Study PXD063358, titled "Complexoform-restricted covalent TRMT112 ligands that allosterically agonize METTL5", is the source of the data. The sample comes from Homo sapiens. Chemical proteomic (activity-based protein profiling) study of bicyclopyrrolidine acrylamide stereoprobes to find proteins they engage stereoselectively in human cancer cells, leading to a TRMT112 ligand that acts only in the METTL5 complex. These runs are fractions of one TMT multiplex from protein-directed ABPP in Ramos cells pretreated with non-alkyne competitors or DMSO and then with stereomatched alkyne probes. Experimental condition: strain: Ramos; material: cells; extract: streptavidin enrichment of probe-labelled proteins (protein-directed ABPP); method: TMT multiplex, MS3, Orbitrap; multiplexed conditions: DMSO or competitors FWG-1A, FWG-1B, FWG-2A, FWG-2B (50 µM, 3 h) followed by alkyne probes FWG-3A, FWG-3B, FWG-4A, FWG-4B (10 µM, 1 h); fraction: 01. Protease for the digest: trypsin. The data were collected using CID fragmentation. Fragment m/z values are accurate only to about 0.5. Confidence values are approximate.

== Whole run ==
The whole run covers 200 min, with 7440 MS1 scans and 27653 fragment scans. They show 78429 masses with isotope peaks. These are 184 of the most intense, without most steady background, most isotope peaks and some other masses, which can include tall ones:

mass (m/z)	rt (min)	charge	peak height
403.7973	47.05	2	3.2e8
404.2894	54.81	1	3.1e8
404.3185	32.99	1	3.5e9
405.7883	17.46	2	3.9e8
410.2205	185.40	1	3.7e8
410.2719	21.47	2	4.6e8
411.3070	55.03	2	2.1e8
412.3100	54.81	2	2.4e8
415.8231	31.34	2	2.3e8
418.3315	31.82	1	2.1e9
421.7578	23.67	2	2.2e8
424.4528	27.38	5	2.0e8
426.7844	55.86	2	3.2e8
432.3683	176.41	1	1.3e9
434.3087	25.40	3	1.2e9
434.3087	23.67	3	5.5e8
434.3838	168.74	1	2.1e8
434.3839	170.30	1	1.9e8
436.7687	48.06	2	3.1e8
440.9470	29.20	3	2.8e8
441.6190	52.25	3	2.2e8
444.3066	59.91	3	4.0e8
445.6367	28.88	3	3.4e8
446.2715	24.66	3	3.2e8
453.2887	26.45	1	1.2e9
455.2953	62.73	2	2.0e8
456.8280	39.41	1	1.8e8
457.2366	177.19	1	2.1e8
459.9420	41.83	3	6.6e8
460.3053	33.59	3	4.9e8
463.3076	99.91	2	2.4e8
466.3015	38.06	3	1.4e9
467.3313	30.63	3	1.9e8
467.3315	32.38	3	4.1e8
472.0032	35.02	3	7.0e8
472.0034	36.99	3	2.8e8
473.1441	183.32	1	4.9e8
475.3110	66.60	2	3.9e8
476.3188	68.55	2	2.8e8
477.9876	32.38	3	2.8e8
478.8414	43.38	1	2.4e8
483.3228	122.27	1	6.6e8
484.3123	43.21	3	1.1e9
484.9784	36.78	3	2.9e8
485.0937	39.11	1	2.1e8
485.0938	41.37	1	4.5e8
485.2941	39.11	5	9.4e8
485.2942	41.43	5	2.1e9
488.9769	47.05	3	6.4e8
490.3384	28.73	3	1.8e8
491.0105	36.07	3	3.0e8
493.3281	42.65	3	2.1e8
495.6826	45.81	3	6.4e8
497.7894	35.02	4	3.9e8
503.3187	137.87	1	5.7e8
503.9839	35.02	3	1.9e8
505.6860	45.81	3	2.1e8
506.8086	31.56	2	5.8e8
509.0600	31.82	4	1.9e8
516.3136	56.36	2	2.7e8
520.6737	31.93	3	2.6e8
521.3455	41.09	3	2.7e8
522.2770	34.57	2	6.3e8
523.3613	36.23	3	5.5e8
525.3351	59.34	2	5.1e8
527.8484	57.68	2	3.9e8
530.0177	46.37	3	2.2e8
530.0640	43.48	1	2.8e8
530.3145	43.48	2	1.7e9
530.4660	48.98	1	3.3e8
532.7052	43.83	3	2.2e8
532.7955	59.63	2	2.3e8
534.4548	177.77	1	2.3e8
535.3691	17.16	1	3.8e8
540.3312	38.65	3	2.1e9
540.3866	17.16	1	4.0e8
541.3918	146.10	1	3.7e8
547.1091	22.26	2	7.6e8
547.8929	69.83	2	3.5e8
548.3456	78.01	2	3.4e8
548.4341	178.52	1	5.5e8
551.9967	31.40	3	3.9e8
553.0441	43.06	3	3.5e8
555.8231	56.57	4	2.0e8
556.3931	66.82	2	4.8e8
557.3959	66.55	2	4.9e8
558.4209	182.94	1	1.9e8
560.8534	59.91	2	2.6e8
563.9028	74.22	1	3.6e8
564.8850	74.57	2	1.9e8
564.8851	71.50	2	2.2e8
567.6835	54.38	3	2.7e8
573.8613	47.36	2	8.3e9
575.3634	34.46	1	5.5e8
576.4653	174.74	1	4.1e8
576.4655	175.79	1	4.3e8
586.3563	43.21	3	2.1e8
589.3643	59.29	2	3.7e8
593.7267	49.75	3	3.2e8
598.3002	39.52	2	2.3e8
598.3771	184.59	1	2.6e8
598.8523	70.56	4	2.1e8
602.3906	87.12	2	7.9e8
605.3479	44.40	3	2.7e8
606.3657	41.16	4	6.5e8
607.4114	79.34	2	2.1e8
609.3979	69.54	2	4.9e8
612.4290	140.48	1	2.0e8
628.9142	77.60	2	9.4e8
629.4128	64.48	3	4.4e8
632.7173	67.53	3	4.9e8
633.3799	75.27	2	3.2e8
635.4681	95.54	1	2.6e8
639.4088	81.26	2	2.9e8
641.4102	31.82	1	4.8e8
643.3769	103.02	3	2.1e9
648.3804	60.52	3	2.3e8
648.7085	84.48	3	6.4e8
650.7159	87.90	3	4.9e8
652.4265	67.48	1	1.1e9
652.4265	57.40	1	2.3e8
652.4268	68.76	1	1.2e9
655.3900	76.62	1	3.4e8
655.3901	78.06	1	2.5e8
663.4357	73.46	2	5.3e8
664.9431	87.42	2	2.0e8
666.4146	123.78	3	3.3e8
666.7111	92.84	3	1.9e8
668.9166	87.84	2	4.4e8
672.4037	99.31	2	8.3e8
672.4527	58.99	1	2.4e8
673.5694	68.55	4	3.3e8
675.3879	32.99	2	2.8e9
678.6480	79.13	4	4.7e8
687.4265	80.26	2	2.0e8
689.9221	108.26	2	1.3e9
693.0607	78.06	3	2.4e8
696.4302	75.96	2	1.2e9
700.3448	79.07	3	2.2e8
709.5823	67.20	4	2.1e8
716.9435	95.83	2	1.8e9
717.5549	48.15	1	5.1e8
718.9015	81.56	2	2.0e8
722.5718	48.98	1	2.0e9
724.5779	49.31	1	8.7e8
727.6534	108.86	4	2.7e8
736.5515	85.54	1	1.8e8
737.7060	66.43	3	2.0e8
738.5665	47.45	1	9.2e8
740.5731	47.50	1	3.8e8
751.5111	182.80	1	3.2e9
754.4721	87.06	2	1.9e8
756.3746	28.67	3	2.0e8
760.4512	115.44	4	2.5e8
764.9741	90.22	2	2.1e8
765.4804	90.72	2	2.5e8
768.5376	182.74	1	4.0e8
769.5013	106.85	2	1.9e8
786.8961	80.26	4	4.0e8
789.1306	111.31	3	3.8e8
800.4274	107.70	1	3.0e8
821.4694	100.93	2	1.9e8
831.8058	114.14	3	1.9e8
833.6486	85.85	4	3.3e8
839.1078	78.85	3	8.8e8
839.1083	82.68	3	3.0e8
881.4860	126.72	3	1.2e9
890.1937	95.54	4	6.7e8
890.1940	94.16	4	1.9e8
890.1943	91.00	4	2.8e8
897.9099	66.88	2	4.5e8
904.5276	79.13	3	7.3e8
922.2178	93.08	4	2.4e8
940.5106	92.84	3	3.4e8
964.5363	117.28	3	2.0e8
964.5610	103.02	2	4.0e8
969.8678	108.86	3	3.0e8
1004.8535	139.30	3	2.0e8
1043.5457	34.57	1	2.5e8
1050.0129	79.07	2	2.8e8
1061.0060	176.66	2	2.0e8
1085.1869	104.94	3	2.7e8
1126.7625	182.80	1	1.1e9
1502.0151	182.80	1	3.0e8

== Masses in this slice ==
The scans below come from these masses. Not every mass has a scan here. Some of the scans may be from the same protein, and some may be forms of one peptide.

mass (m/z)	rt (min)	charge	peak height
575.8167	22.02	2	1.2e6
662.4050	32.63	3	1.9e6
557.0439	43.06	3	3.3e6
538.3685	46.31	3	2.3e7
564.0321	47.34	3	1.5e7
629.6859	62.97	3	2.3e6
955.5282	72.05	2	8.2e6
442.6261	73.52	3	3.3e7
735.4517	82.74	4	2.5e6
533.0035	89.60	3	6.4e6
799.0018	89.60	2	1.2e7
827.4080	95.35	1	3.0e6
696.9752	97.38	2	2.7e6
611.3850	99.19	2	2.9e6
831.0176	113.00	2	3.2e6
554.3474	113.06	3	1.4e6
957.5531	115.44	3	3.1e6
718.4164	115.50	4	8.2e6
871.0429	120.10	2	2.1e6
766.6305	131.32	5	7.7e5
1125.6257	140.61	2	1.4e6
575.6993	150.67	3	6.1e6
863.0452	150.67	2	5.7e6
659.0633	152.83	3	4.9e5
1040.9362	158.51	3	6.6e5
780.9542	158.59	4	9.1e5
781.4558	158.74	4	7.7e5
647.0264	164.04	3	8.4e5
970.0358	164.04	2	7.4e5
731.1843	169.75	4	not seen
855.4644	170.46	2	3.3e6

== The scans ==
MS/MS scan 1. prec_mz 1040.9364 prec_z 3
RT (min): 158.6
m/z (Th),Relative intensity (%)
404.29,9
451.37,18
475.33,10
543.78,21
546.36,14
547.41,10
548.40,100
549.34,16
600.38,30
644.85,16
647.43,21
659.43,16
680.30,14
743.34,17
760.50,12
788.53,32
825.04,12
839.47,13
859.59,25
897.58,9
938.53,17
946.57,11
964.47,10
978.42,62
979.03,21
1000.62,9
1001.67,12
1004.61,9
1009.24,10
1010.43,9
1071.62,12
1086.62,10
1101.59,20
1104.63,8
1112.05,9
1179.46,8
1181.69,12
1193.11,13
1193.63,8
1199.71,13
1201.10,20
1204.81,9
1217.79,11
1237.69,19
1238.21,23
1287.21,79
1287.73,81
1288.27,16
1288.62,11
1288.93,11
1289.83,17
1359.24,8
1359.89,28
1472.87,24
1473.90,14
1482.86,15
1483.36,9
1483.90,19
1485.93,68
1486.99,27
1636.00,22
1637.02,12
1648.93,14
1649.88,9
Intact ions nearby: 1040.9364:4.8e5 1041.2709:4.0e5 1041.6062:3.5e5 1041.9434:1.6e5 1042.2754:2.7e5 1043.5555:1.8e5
Labelled peaks:
y1+ +K(tmtpro)	451.37
y2+ +P	548.40
y3+ +V	647.43
y5+ +HL	897.58
y7+ +SS	1071.62
y9+ +AF	1289.83
y11+ +PV	1485.93
y12+ +Y	1648.93
y12++	825.04
y16++	1009.24
y24++	1359.24
b1+ +(tmtpro)-V	404.29
b2+ +A	475.33
b3+ +A	546.36
b4+ +L	659.43
b5+ +E	788.53
b6+ +A	859.59
b7+ +S	946.57
b9+ +GT	1104.63
b10+ +L	1217.79
b12++ +AA	680.30
b13+ +L	1472.87
b14+ +Y	1636.00
b22++	1237.69
b23++ +V	1287.21
b9-H2O+	1086.62
b10-H2O+	1199.71
y4+ or a5+	760.50
y2+ 13C	549.34
b13+ 13C	1473.90
y11+ 13C	1486.99
b14+ 13C	1637.02
y12+ 13C	1649.88
First choice: (tmtpro)-VAALEASGTLAALYPVAFSSHLVPK(tmtpro)
Certainty: 99%
From: MMS19 nucleotide excision repair protein homolog (MMS19, Q96T76)

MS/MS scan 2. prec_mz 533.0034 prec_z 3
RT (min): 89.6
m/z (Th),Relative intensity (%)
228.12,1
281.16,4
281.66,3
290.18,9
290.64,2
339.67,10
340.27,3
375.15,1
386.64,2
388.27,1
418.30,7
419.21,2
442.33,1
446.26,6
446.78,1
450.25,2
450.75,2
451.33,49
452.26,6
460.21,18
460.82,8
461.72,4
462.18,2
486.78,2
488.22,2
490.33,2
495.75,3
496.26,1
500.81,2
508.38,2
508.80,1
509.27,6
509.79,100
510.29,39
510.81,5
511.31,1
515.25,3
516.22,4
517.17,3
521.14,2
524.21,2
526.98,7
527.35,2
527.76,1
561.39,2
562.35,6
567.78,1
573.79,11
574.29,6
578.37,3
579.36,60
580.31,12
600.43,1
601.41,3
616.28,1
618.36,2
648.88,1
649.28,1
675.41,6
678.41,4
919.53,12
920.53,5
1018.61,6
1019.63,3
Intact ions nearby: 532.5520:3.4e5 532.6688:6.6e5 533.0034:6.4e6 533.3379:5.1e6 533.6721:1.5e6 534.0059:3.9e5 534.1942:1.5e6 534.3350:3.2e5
Labelled peaks:
y1+ +K(tmtpro)	451.33
y2+ +Q	579.36
y2++	290.18
y3+ +V	678.41
y3++	339.67
b1+ +(tmtpro)-I	418.30
b3+ +LS	618.36
b4+ +G	675.41
b5++ +P	386.64
b6+ +F	919.53
b6++	460.21
b7+ +V	1018.61
b7++	509.79
b8++ +Q	573.79
y2-NH3+	562.35
b7-H2O++	500.81
b1+ 13C	419.21
y1+ 13C	452.26
y2+ 13C	580.31
b6+ 13C	920.53
b7+ 13C	1019.63
First choice: (tmtpro)-ILSGPFVQK(tmtpro)
Certainty: 99%
From: Trifunctional purine biosynthetic protein adenosine-3 (GART, P22102)

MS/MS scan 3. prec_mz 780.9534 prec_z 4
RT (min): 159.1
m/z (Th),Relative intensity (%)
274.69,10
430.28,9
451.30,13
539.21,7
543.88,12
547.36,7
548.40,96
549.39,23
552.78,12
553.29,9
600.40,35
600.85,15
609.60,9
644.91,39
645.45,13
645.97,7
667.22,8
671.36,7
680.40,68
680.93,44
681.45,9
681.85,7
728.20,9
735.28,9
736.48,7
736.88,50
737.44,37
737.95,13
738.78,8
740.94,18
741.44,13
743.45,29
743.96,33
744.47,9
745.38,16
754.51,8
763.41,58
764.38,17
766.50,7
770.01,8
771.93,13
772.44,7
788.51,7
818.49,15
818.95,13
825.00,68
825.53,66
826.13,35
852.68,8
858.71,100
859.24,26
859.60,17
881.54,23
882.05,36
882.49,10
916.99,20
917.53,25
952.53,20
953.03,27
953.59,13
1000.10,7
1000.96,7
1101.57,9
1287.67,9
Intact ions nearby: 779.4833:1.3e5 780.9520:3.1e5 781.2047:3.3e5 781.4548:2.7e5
Same neutral mass as scan 1, at another charge and at about the same time. Shared peaks include scan 1's b5+, b12++, y1+, y2+ and y12++.
Labelled peaks:
y1+ +K(tmtpro)	451.30
y2+ +P	548.40
y2++	274.69
y12++	825.00
y13++ +L	881.54
y15++ +AA	953.03
b5+	788.51
b12++	680.40
b13++ +L	736.88
b14++ +Y	818.49
y16-H2O++	1000.10
b12-H2O++	671.36
b13-H2O++	728.20
y11++ or y4-NH3+	743.45
y14++ or b16++	916.99
y2+ 13C	549.39
First choice: (tmtpro)-VAALEASGTLAALYPVAFSSHLVPK(tmtpro)
Certainty: 99%
From: MMS19 nucleotide excision repair protein homolog (MMS19, Q96T76)

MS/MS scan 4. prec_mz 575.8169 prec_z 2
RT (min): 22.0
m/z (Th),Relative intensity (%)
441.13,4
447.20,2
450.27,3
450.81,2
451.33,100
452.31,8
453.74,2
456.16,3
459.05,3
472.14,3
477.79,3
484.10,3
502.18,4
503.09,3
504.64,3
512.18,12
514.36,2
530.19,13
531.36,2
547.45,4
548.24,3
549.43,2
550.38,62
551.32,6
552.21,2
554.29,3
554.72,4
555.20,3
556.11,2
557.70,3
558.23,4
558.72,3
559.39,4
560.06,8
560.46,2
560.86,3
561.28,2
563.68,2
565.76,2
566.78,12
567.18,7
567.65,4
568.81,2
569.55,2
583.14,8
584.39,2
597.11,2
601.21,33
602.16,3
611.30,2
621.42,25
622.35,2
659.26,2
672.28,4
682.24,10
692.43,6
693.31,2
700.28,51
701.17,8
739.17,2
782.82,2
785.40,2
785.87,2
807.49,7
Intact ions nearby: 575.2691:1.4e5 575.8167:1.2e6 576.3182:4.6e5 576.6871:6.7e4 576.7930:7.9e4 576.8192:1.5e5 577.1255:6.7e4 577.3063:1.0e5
Labelled peaks:
y1+ +K(tmtpro)	451.33
y2+ +V	550.38
y3+ +A	621.42
y4+ +A	692.43
y5+ +D	807.49
b5+	530.19
b6+ +A	601.21
b7+ +V	700.28
b4-H2O+	441.13
b5-H2O+	512.18
b6-H2O+	583.14
b7-H2O+	682.24
parent-H2O++	566.78
y1+ 13C	452.31
b5+ 13C	531.36
y2+ 13C	551.32
b6+ 13C	602.16
y3+ 13C	622.35
y4+ 13C	693.31
b7+ 13C	701.17
First choice: EDVDAAVK(tmtpro)
Certainty: 99%
From: Bifunctional glutamate/proline--tRNA ligase (EPRS1, P07814)

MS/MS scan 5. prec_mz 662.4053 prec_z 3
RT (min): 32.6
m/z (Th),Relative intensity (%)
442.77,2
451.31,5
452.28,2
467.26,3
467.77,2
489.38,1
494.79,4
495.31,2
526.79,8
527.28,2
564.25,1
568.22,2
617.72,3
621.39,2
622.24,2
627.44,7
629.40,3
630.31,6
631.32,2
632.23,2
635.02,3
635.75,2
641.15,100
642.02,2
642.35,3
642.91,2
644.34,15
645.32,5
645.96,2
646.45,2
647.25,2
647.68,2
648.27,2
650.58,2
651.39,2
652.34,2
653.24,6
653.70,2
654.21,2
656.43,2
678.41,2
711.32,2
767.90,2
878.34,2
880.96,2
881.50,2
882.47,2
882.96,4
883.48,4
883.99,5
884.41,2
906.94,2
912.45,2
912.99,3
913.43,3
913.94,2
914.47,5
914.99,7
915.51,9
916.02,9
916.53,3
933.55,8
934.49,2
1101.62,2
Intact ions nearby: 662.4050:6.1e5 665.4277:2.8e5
Labelled peaks:
y1+ +K(tmtpro)	451.31
y4+ +GGL	678.41
y7+ +PGT	933.55
y7++	467.26
y7-H2O+	915.51
y7+ 13C	934.49
First choice: (tmtpro)-M(ox)K(tmtpro)PAPGTGGLK(tmtpro)
Certainty: 99%
From: Leukocyte receptor cluster member 8 (LENG8, Q96PV6)

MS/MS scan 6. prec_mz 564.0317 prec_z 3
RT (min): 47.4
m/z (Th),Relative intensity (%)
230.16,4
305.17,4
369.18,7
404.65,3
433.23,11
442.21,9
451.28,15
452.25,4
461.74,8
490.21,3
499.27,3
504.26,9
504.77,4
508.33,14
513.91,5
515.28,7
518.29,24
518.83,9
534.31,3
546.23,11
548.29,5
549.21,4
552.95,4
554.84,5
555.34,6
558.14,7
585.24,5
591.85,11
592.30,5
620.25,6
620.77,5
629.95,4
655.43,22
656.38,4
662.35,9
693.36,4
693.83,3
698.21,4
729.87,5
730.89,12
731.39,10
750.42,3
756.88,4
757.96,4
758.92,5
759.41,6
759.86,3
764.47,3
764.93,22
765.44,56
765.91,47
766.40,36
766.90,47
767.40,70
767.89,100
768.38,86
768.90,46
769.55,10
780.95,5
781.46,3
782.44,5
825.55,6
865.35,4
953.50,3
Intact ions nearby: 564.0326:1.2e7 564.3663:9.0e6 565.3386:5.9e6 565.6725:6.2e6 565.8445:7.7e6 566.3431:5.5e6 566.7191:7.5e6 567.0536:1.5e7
Labelled peaks:
y1+ +K(tmtpro)	451.28
y2+ +G	508.33
y3+ +F	655.43
y4+ +I	768.38
y5+ +G	825.55
y6+ +Q	953.50
b4++	518.29
b5++ +F	591.85
b2++ or y1-H2O+	433.23
y1+ 13C	452.25
y3+ 13C	656.38
First choice: (tmtpro)-K(tmtpro)QGIFGK(tmtpro)
Certainty: 99%
From: Echinoderm microtubule-associated protein-like 4 (EML4, Q9HC35)

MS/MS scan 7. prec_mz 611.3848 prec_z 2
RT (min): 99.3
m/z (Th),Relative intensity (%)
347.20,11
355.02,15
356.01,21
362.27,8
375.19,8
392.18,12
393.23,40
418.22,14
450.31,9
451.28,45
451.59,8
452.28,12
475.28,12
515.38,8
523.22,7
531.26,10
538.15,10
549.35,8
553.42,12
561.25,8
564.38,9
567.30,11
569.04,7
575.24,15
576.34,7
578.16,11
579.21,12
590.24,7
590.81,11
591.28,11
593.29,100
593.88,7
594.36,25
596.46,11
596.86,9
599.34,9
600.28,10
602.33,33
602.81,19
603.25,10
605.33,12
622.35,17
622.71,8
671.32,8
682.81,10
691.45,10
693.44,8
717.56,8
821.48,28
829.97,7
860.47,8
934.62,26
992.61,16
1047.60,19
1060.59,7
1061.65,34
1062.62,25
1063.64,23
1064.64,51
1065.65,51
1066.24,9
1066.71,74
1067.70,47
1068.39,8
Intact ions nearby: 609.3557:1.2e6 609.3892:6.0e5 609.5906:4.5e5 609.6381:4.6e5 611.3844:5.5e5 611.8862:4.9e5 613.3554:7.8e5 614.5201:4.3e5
Labelled peaks:
y5+	600.28
y7+ +LF	860.47
b1+ +(tmtpro)-G	362.27
b2+ +L	475.28
b3+ +F	622.35
b4+ +A	693.44
b5+ +Q	821.48
b6+ +L	934.62
b7+ +I	1047.60
parent-H2O++	602.33
First choice: (tmtpro)-GLFAQLIR
Certainty: 90%
From: Solute carrier family 25 member 33 (SLC25A33, Q9BSK2)

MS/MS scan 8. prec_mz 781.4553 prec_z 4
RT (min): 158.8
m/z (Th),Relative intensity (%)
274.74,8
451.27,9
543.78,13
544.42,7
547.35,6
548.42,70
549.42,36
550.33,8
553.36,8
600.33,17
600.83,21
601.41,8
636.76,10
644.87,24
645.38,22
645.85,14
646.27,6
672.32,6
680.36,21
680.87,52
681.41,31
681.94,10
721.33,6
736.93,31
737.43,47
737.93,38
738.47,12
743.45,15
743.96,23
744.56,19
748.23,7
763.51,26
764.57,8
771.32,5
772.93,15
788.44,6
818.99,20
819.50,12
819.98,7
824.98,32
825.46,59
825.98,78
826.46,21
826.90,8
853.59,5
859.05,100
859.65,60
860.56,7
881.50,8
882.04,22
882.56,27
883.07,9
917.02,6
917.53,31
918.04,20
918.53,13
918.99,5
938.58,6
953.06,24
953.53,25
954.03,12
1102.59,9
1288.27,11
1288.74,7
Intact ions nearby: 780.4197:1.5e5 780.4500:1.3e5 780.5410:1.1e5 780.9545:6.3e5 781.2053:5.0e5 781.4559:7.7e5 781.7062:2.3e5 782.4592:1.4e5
Labelled peaks:
y1+ +K(tmtpro)	451.27
y2+ +P	548.42
y2++	274.74
y12++	825.46
y13++ +L	881.50
y14++ +A	917.53
y22++	1288.27
b5+	788.44
b6+ +A	859.65
b11+	1288.74
b12++ +A	680.87
b13++ +L	737.43
y11++ or y4-NH3+	743.45
b6+ 13C	860.56
First choice: (tmtpro)-VAALEASGTLAALYPVAFSSHLVPK(tmtpro) with an M+2 precursor
Certainty: 90%
From: MMS19 nucleotide excision repair protein homolog (MMS19, Q96T76)

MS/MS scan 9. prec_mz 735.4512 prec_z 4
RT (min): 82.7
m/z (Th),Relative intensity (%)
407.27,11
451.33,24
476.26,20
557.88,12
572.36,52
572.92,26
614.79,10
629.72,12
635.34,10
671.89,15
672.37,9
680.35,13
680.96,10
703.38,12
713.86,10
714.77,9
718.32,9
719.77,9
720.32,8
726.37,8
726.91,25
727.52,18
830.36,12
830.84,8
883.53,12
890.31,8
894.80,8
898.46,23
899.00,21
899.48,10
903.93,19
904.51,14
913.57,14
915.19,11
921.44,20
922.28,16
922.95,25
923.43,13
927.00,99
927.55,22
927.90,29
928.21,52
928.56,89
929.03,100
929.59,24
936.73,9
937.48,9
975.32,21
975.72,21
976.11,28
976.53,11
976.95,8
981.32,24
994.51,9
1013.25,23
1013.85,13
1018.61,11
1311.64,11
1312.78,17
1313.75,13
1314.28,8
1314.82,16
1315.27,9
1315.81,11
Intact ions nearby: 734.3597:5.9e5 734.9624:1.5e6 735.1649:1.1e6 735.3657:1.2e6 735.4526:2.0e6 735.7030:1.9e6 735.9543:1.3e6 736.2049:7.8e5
Labelled peaks:
y1+ +K(tmtpro)	451.33
y2+ +K(tmtpro)	883.53
y4++ +FL	572.36
y11++	994.51
b4++	557.88
b6++ +NN	671.89
b10++	898.46
First choice: (tmtpro)-K(tmtpro)TLYNNQPIDFLK(tmtpro)K(tmtpro)
Certainty: 99%
From: Bleomycin hydrolase (BLMH, Q13867)

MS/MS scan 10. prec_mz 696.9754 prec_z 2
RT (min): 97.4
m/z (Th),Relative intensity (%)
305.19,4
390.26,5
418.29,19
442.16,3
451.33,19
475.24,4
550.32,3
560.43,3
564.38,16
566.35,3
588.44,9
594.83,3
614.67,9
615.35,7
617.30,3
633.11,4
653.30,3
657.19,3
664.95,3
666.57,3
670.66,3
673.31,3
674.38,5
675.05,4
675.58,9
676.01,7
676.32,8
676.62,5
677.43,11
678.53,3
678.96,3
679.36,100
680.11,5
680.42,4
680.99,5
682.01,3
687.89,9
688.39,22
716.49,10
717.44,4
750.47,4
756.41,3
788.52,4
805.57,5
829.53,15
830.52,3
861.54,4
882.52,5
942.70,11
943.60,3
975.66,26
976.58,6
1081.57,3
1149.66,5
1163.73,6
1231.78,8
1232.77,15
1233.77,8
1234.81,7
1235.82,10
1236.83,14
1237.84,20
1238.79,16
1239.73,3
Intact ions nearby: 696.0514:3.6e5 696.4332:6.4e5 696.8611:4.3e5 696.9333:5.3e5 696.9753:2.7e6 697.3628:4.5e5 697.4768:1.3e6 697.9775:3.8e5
Labelled peaks:
y1+ +K(tmtpro)	451.33
y2+ +L	564.38
y3+ +I	677.43
y4+ +Q	805.57
y6+ +GL	975.66
b1+ +(tmtpro)-L	418.29
b2+ +G	475.24
b3+ +L	588.44
b4+ +Q	716.49
b5+ +I	829.53
b6+ +L	942.70
y4-NH3+	788.52
a1+	390.26
a3+	560.43
parent-H2O++	687.89
y3+ 13C	678.53
b4+ 13C	717.44
b5+ 13C	830.52
b6+ 13C	943.60
y6+ 13C	976.58
First choice: (tmtpro)-LGLQILK(tmtpro)
Certainty: 98%
From: Mucolipin-2 (MCOLN2, Q8IZK6)

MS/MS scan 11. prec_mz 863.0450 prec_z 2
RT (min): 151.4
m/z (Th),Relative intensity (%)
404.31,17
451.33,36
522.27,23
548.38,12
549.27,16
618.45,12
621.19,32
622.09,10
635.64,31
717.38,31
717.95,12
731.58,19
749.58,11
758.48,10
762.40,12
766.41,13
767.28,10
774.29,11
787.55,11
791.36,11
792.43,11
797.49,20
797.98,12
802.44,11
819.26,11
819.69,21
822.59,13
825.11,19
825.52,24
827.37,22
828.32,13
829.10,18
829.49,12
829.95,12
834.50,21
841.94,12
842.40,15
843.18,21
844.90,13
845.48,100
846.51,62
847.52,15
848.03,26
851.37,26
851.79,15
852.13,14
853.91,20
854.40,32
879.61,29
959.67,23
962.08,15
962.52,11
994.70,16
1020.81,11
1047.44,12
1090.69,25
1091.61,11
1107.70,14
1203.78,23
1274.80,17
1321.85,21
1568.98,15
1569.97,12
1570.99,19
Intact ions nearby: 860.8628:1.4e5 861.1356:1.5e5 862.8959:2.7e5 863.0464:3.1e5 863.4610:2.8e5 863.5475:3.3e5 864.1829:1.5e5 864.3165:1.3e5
Labelled peaks:
y1+ +K(tmtpro)	451.33
y2+ +A	522.27
y3+ +I	635.64
y4+ +M	766.41
y5+ +L	879.61
y6+ +D	994.70
y7+ +L	1107.70
y9+ +TL	1321.85
b1+ +(tmtpro)-V	404.31
b3+ +TL	618.45
b4+ +L	731.58
b6+ +DL	959.67
b7+ +M	1090.69
b8+ +I	1203.78
b9+ +A	1274.80
parent-H2O++	854.40
b7+ 13C	1091.61
First choice: (tmtpro)-VTLLDLMIAK(tmtpro)
Certainty: 99%
From: Ataxin-10 (ATXN10, Q9UBB4)

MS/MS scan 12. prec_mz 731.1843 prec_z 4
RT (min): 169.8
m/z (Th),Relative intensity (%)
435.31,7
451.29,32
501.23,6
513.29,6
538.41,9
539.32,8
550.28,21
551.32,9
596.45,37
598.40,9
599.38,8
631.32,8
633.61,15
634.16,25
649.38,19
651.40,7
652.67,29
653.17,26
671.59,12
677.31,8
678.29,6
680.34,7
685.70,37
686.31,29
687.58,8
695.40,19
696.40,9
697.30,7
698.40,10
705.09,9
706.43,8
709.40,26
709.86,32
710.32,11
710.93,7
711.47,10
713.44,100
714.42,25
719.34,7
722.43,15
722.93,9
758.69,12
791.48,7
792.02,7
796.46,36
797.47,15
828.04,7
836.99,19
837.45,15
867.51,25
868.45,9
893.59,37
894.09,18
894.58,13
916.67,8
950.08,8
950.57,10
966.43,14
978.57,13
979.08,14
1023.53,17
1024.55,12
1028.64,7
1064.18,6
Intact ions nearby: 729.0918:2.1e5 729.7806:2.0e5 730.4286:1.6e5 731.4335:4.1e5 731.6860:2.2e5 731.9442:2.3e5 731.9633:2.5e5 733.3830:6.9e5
Labelled peaks:
y3+ +M(ox)LR	435.31
y4+ +D	550.28
y5+ +V	649.38
y6+ +F	796.46
y7+ +A	867.51
y8+ +V	966.43
y9+ +G	1023.53
b10++	836.99
b11++ +L	893.59
b12++ +I	950.08
b14++ +GV	1028.64
y5-H2O+	631.32
b10-H2O++	828.04
b13++ or y18-H2O++	978.57
y4+ 13C	551.32
y6+ 13C	797.47
y7+ 13C	868.45
y9+ 13C	1024.55
First choice: (tmtpro)-K(tmtpro)PNLILNVDGLIGVAFVDM(ox)LR
Certainty: 99%
From: ATP-citrate synthase (ACLY, P53396)

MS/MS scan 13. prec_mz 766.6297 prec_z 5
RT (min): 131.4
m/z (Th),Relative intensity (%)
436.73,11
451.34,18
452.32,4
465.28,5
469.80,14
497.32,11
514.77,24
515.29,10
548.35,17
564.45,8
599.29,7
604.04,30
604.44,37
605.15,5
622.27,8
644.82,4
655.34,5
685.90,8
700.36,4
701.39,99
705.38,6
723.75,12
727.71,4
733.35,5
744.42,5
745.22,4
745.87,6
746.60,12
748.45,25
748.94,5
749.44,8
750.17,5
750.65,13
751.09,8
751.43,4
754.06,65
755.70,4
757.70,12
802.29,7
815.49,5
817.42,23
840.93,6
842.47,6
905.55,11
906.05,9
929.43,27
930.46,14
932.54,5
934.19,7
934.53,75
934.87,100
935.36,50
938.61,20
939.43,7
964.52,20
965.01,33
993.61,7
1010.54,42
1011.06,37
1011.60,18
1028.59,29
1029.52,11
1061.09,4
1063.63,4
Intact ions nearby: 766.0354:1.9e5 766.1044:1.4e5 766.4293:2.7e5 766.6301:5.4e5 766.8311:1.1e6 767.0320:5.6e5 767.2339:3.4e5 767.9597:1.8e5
Labelled peaks:
y1+ +K(tmtpro)	451.34
y2+ +L	564.45
y5+ +PNY	938.61
y5++	469.80
y10++	905.55
y20+++	934.87
b2+ +(tmtpro)-FF	599.29
b3+ +T	700.36
b4+ +D	815.49
b5+ +N	929.43
b6+ +V	1028.59
b16++	1010.54
b5+ 13C	930.46
b6+ 13C	1029.52
First choice: (tmtpro)-FFTDNVPALVQGFHAAPQDVK(tmtpro)PNYLK(tmtpro)
Certainty: 99%
From: MMS19 nucleotide excision repair protein homolog (MMS19, Q96T76)

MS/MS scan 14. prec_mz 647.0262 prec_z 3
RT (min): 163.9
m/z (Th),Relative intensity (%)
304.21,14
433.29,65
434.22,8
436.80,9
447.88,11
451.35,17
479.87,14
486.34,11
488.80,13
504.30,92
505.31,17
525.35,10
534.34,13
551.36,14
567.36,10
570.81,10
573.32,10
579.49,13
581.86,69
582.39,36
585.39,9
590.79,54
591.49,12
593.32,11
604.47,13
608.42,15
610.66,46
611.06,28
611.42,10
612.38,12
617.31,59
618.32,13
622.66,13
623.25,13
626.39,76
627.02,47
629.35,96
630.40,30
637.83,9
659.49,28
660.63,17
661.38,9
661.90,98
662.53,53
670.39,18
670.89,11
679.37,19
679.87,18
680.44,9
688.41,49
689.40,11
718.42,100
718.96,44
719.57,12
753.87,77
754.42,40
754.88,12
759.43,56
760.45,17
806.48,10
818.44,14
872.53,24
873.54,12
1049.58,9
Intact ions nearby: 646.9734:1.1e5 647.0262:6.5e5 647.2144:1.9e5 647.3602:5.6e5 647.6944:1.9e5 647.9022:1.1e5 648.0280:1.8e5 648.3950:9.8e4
Labelled peaks:
y2+ +ER	304.21
y4+ +AE	504.30
y5+ +L	617.31
y6+ +A	688.41
y7+ +A	759.43
y8+ +L	872.53
y8++	436.80
y10++ +C(cam)T	567.36
b3+ +(tmtpro)-QLI	659.49
b4+ +F	806.48
b7++ +C(cam)TL	590.79
b8++ +A	626.39
b9++ +A	661.90
b10++ +L	718.42
b12++ +AE	818.44
y6-H2O+	670.39
b6-H2O+	1049.58
b7-H2O++	581.86
y3+ or b1+	433.29
y13++ or b11++	753.87
y4+ 13C	505.31
y5+ 13C	618.32
y6+ 13C	689.40
y7+ 13C	760.45
y8+ 13C	873.54
First choice: (tmtpro)-QLIFC(cam)TLAALAEER
Certainty: 99%
From: tRNA (guanine(27)-N(2))-dimethyltransferase (TRMT1L, Q7Z2T5)

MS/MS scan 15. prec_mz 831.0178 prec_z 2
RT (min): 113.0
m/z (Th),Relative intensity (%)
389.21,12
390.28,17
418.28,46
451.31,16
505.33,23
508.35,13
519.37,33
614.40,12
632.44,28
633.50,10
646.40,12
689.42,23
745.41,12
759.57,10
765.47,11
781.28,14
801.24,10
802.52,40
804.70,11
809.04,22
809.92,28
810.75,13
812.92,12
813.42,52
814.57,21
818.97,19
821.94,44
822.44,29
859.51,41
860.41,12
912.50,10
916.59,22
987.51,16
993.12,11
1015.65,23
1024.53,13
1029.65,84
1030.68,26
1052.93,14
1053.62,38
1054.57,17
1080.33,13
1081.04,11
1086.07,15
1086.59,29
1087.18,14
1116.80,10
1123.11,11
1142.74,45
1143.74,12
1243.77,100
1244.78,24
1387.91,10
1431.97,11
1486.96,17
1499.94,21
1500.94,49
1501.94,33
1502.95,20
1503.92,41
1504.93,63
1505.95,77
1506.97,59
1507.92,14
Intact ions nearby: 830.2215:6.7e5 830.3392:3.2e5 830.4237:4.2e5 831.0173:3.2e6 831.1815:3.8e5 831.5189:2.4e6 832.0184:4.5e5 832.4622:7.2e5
Labelled peaks:
y6+	646.40
y7+ +V	745.41
y8+ +N	859.51
y10+ +GI	1029.65
y11+ +L	1142.74
y12+ +T	1243.77
b1+ +(tmtpro)-L	418.28
b2+ +T	519.37
b3+ +L	632.44
b4+ +G	689.42
b5+ +I	802.52
b6+ +N	916.59
b7+ +V	1015.65
b8+ +T	1116.80
b11+ +SIA	1387.91
b12+ +V	1486.96
b3-H2O+	614.40
a1+	390.28
parent-H2O++	821.94
b3+ 13C	633.50
y8+ 13C	860.41
y10+ 13C	1030.68
y11+ 13C	1143.74
y12+ 13C	1244.78
First choice: (tmtpro)-LTLGINVTSIAVR
Certainty: 99%
From: E3 ubiquitin-protein ligase MSL2 (MSL2, Q9HCI7)

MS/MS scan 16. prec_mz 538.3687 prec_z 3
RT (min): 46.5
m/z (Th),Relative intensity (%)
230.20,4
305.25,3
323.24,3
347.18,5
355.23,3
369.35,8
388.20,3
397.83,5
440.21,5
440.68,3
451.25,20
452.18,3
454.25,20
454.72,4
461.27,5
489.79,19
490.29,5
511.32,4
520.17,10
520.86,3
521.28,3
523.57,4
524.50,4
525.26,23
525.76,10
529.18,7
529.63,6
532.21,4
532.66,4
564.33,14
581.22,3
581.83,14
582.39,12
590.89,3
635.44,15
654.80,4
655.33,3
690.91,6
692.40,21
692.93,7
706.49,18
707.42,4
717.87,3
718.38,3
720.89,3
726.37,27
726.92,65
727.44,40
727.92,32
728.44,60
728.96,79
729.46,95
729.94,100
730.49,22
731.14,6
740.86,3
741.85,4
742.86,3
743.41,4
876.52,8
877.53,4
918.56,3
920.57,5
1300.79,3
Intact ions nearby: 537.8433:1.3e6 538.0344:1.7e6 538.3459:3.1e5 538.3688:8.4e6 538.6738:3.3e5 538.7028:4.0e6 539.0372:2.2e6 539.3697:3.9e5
Labelled peaks:
y1+ +K(tmtpro)	451.25
y2+ +I	564.33
y3+ +A	635.44
y4+ +A	706.49
y6+ +GL	876.52
b1++ +(tmtpro)-K(tmtpro)	369.35
b2++ +G	397.83
b3++ +L	454.25
b4++ +A	489.79
b5++ +A	525.26
b6++ +I	581.83
y1+ 13C	452.18
y4+ 13C	707.42
y6+ 13C	877.53
First choice: (tmtpro)-K(tmtpro)GLAAIK(tmtpro)
Certainty: 90%
From: Trifunctional purine biosynthetic protein adenosine-3 (GART, P22102)

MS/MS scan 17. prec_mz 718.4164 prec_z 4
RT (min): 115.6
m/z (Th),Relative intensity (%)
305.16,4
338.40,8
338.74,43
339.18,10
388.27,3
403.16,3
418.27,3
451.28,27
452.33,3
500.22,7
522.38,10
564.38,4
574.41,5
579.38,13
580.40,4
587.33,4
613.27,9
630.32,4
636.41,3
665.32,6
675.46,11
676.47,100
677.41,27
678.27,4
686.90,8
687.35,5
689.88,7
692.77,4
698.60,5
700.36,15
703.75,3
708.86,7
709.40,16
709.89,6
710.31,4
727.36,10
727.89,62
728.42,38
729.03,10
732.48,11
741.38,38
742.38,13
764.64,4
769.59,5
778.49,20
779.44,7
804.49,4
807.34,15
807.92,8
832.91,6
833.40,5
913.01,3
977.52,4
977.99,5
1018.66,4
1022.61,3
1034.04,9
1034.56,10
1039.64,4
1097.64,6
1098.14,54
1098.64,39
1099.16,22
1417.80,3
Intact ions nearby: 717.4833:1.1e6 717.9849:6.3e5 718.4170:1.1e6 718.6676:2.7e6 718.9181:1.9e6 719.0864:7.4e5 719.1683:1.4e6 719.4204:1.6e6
Labelled peaks:
y1+ +K(tmtpro)	451.28
y2+ +A	522.38
y3+ +G	579.38
y4+ +P	676.47
y4++	338.74
y5+ +Q	804.49
y10++	708.86
b3+ +(tmtpro)-SLC(cam)	665.32
b4+ +I	778.49
b6+ +PF	1022.61
b7++ +K(tmtpro)	727.89
b10++ +PLC(cam)	913.01
b11++ +E	977.52
b12++ +L	1034.56
b13++ +Q	1098.14
y10-NH3++ or y10-H2O++	700.36
y1+ 13C	452.33
y3+ 13C	580.40
y4+ 13C	677.41
b4+ 13C	779.44
First choice: (tmtpro)-SLC(cam)IPFK(tmtpro)PLC(cam)ELQPGAK(tmtpro)
Certainty: 99%
From: Bifunctional glutamate/proline--tRNA ligase (EPRS1, P07814)

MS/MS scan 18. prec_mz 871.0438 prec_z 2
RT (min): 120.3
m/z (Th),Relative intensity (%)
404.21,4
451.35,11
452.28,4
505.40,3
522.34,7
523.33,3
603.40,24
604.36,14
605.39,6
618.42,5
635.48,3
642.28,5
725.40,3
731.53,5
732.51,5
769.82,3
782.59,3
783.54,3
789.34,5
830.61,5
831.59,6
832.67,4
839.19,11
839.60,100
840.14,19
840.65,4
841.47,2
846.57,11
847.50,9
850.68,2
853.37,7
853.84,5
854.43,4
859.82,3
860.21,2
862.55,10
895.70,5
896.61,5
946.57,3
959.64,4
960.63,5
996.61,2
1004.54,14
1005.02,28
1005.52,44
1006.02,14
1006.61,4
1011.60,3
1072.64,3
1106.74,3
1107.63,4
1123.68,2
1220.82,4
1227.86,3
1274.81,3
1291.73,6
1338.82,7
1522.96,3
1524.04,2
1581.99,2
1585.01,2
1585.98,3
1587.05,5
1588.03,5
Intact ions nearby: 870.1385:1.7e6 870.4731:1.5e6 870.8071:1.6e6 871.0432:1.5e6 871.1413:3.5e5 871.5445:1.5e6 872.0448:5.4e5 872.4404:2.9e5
Compared with scan 11, the neutral mass is about 16.00 Da heavier. The peaks in common include that scan's b1+, b4+, b6+, y1+, y2+ and y3+. Moved by the same mass: scan 11's y4+ to 782.59, y5+ to 895.70, y7+ to 1123.68.
Labelled peaks:
y1+ +K(tmtpro)	451.35
y2+ +A	522.34
y3+ +I	635.48
y4+ +M(ox)	782.59
y5+ +L	895.70
y7+ +LD	1123.68
b1+ +(tmtpro)-V	404.21
b4+ +TLL	731.53
b5+ +D	846.57
b6+ +L	959.64
y1+ 13C	452.28
y2+ 13C	523.33
First choice: (tmtpro)-VTLLDLM(ox)IAK(tmtpro)
Certainty: 90%
From: Ataxin-10 (ATXN10, Q9UBB4)

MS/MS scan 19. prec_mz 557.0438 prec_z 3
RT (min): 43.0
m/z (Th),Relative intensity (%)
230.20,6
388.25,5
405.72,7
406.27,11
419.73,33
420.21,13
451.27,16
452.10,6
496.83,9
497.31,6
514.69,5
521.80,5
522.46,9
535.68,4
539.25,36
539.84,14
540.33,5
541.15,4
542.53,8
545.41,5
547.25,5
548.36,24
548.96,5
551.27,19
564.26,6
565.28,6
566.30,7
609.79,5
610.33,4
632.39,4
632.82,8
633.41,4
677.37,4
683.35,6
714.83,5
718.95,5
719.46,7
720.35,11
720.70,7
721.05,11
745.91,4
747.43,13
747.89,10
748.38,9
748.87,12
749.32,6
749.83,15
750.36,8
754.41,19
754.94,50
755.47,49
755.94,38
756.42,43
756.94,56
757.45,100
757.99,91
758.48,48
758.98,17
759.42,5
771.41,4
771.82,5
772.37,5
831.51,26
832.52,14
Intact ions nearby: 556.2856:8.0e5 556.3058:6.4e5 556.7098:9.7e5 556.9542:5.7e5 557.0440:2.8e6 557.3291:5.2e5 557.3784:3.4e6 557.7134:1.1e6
Labelled peaks:
y1+ +K(tmtpro)	451.27
y2+ +L	564.26
y3+ +I	677.37
y5+ +PG	831.51
y6++ +K(tmtpro)	632.82
b1+ +(tmtpro)-T	406.27
b2++ +K(tmtpro)	419.73
b4++ +PG	496.83
parent-H2O+++	551.27
y1+ 13C	452.10
y5+ 13C	832.52
First choice: (tmtpro)-TK(tmtpro)PGILK(tmtpro)
Certainty: 90%
From: E3 ubiquitin-protein ligase MSL2 (MSL2, Q9HCI7)

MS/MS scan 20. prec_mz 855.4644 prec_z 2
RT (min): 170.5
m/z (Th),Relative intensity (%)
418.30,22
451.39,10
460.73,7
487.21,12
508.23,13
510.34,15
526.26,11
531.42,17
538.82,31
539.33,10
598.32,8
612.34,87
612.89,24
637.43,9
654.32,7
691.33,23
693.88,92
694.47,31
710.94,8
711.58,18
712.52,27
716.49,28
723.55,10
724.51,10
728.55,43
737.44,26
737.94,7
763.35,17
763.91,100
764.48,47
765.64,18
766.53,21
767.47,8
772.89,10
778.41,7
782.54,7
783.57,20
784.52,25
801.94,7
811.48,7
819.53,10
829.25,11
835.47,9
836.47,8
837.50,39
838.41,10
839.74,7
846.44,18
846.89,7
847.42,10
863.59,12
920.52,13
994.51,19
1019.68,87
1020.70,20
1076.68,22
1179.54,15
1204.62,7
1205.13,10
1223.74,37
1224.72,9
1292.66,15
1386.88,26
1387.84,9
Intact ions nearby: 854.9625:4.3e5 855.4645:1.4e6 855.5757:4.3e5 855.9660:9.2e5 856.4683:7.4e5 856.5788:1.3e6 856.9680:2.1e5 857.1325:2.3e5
Labelled peaks:
y4+	487.21
y6+ +GF	691.33
y8+ +GV	847.42
y9+ +F	994.51
y11+ +GQ	1179.54
y12+ +I	1292.66
b1+ +(tmtpro)-I	418.30
b2+ +I	531.42
b4+ +GQ	716.49
b5+ +F	863.59
b6+ +G	920.52
b7+ +V	1019.68
b8+ +G	1076.68
b9+ +F	1223.74
b10+ +Y	1386.88
a5+	835.47
b7+ 13C	1020.70
b9+ 13C	1224.72
b10+ 13C	1387.84
First choice: (tmtpro)-IIGQFGVGFYSAF
Certainty: 50%
Also possible: (tmtpro)-LIGQFGVGFYSAF (50%)
These differ only by I and L, which have the same mass.
From: Endoplasmin (HSP90B1, P14625) (or a close relative)

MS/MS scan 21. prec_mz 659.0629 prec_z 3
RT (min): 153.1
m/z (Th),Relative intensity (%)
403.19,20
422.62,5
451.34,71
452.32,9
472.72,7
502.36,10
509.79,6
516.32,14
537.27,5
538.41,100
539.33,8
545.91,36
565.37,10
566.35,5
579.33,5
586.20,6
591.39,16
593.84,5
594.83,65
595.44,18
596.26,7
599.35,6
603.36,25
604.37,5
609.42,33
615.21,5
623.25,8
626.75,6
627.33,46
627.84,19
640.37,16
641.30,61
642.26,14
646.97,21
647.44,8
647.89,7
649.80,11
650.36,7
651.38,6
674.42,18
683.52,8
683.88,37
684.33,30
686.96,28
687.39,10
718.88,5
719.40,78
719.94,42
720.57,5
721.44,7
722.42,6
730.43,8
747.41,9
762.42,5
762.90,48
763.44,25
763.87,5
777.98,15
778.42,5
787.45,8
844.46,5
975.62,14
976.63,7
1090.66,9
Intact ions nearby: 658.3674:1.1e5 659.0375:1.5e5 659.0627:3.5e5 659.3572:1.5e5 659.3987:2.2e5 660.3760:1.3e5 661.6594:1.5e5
Labelled peaks:
y1+ +K(tmtpro)	451.34
y2+ +S	538.41
y3+ +A	609.42
b4+	747.41
b5+ +P	844.46
b7+ +FV	1090.66
b7++	545.91
b8++ +Y	627.33
b9++ +L	683.88
b10++ +A	719.40
b11++ +S	762.90
y3-H2O+	591.39
y1+ 13C	452.32
y2+ 13C	539.33
First choice: (tmtpro)-SLLEPFVYLASK(tmtpro)
Certainty: 99%
From: NF-kappa-B inhibitor-interacting Ras-like protein 2 (NKIRAS2, Q9NYR9)

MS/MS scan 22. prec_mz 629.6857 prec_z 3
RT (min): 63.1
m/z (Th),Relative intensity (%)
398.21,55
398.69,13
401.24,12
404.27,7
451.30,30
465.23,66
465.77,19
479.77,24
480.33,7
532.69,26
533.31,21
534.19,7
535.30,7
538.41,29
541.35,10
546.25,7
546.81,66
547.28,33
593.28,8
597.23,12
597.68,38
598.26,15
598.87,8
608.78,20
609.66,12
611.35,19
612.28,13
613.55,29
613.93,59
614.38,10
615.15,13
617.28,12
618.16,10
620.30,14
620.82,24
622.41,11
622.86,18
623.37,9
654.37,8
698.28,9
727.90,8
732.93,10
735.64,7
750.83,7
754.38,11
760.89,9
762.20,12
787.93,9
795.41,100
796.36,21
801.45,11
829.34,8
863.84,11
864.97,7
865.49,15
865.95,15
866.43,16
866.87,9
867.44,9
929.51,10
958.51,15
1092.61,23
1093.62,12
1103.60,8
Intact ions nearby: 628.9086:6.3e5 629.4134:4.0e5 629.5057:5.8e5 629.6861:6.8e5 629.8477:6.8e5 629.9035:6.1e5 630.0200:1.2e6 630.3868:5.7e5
Labelled peaks:
y1+ +K(tmtpro)	451.30
y2+ +S	538.41
y3+ +C(cam)	698.28
y4+ +P	795.41
y4++	398.21
y5+ +Y	958.51
y5++	479.77
y7++ +FQ	617.28
b1+ +(tmtpro)-V	404.27
b2+ +H	541.35
b3+ +L	654.37
b4+ +F	801.45
b4++	401.24
b5+ +Q	929.51
b5++	465.23
b6+ +Y	1092.61
b6++	546.81
y4+ 13C	796.36
b6+ 13C	1093.62
First choice: (tmtpro)-VHLFQYPC(cam)SK(tmtpro)
Certainty: 99%
From: Echinoderm microtubule-associated protein-like 4 (EML4, Q9HC35)

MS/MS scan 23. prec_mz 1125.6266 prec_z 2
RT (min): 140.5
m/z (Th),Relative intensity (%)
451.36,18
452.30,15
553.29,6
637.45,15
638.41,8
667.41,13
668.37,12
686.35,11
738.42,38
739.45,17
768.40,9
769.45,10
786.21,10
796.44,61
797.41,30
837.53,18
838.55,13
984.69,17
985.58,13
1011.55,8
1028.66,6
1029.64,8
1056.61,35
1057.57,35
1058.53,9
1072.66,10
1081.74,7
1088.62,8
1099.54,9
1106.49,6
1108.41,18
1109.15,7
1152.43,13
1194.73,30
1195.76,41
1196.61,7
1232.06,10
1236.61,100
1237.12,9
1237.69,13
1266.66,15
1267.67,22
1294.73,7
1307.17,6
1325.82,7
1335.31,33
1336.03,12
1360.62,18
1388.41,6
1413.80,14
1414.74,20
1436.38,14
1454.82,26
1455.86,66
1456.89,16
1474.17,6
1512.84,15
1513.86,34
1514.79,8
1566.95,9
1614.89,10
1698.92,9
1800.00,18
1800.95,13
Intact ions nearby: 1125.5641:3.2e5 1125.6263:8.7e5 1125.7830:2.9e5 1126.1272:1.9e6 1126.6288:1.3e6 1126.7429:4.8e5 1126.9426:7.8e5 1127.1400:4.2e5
Labelled peaks:
y1+ +K(tmtpro)	451.36
y2+ +W	637.45
y3+ +T	738.42
y4+ +V	837.53
y5+ +F	984.69
y7+ +PL	1194.73
y9+ +PY	1454.82
b1+ +(tmtpro)-F	452.30
b2+ +T	553.29
b3+ +N	667.41
b4+ +E	796.44
b6+ +PY	1056.61
b8+ +PL	1266.66
b9+ +F	1413.80
b10+ +V	1512.84
b12+ +TW	1800.00
y10-NH3+	1566.95
a4+	768.40
a6+	1028.66
y2+ 13C	638.41
y3+ 13C	739.45
b4+ 13C	797.41
y5+ 13C	985.58
b12+ 13C	1800.95
First choice: (tmtpro)-FTNEPYPLFVTWK(tmtpro)
Certainty: 99%
From: Nuclear protein AMMECR1 (AMMECR1, Q9Y4X0)

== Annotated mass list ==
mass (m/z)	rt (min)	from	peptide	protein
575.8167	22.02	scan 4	EDVDAAVK(tmtpro)	EPRS1
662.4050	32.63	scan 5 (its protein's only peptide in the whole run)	(tmtpro)-M(ox)K(tmtpro)PAPGTGGLK(tmtpro)	LENG8 (rests on one peptide)
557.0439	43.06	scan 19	(tmtpro)-TK(tmtpro)PGILK(tmtpro)	MSL2
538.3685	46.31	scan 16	(tmtpro)-K(tmtpro)GLAAIK(tmtpro)	GART
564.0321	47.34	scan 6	(tmtpro)-K(tmtpro)QGIFGK(tmtpro)	EML4
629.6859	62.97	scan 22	(tmtpro)-VHLFQYPC(cam)SK(tmtpro)	EML4
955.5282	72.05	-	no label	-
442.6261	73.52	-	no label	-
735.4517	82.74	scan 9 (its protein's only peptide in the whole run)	(tmtpro)-K(tmtpro)TLYNNQPIDFLK(tmtpro)K(tmtpro)	BLMH (rests on one peptide)
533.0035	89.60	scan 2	(tmtpro)-ILSGPFVQK(tmtpro)	GART
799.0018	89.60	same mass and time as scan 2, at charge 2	(tmtpro)-ILSGPFVQK(tmtpro)	GART
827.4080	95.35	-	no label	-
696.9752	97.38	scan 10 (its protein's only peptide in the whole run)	(tmtpro)-LGLQILK(tmtpro)	MCOLN2 (rests on one peptide)
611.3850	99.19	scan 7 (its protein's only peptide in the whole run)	(tmtpro)-GLFAQLIR	SLC25A33 (rests on one peptide)
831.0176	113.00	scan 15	(tmtpro)-LTLGINVTSIAVR	MSL2
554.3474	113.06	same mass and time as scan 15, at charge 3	(tmtpro)-LTLGINVTSIAVR	MSL2
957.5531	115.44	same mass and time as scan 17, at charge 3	(tmtpro)-SLC(cam)IPFK(tmtpro)PLC(cam)ELQPGAK(tmtpro)	EPRS1
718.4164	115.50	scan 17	(tmtpro)-SLC(cam)IPFK(tmtpro)PLC(cam)ELQPGAK(tmtpro)	EPRS1
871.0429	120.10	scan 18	(tmtpro)-VTLLDLM(ox)IAK(tmtpro)	ATXN10
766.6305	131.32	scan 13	(tmtpro)-FFTDNVPALVQGFHAAPQDVK(tmtpro)PNYLK(tmtpro)	MMS19
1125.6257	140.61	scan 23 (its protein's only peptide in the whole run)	(tmtpro)-FTNEPYPLFVTWK(tmtpro)	AMMECR1 (rests on one peptide)
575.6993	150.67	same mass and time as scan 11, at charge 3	(tmtpro)-VTLLDLMIAK(tmtpro)	ATXN10
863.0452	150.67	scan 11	(tmtpro)-VTLLDLMIAK(tmtpro)	ATXN10
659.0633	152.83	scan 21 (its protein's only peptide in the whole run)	(tmtpro)-SLLEPFVYLASK(tmtpro)	NKIRAS2 (rests on one peptide)
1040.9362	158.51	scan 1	(tmtpro)-VAALEASGTLAALYPVAFSSHLVPK(tmtpro)	MMS19
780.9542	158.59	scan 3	(tmtpro)-VAALEASGTLAALYPVAFSSHLVPK(tmtpro)	MMS19
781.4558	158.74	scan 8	(tmtpro)-VAALEASGTLAALYPVAFSSHLVPK(tmtpro) with an M+2 precursor	MMS19
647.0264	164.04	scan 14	(tmtpro)-QLIFC(cam)TLAALAEER	TRMT1L
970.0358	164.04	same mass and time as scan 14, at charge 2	(tmtpro)-QLIFC(cam)TLAALAEER	TRMT1L
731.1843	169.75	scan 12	(tmtpro)-K(tmtpro)PNLILNVDGLIGVAFVDM(ox)LR	ACLY
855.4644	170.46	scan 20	(tmtpro)-IIGQFGVGFYSAF (I or L uncertain)	HSP90B1 (or a close relative)

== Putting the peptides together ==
- Scans 1, 3, 8 and 13: 2 peptides of MMS19 nucleotide excision repair protein homolog (MMS19, Q96T76). These scans cover residues 504-528 and 868-893 of its 1030 residues.
- Scans 2 and 16: 2 peptides of Trifunctional purine biosynthetic protein adenosine-3 (GART, P22102). These scans cover residues 405-411 and 898-906 of its 1010 residues.
- Scans 4 and 17: 2 peptides of Bifunctional glutamate/proline--tRNA ligase (EPRS1, P07814). These scans cover residues 775-782 and 1478-1494 of its 1512 residues.
- Scans 6 and 22: 2 peptides of Echinoderm microtubule-associated protein-like 4 (EML4, Q9HC35). These scans cover residues 446-452 and 813-822 of its 981 residues.
- Scans 15 and 19: 2 peptides of E3 ubiquitin-protein ligase MSL2 (MSL2, Q9HCI7). These scans cover residues 423-429 and 525-537 of its 577 residues.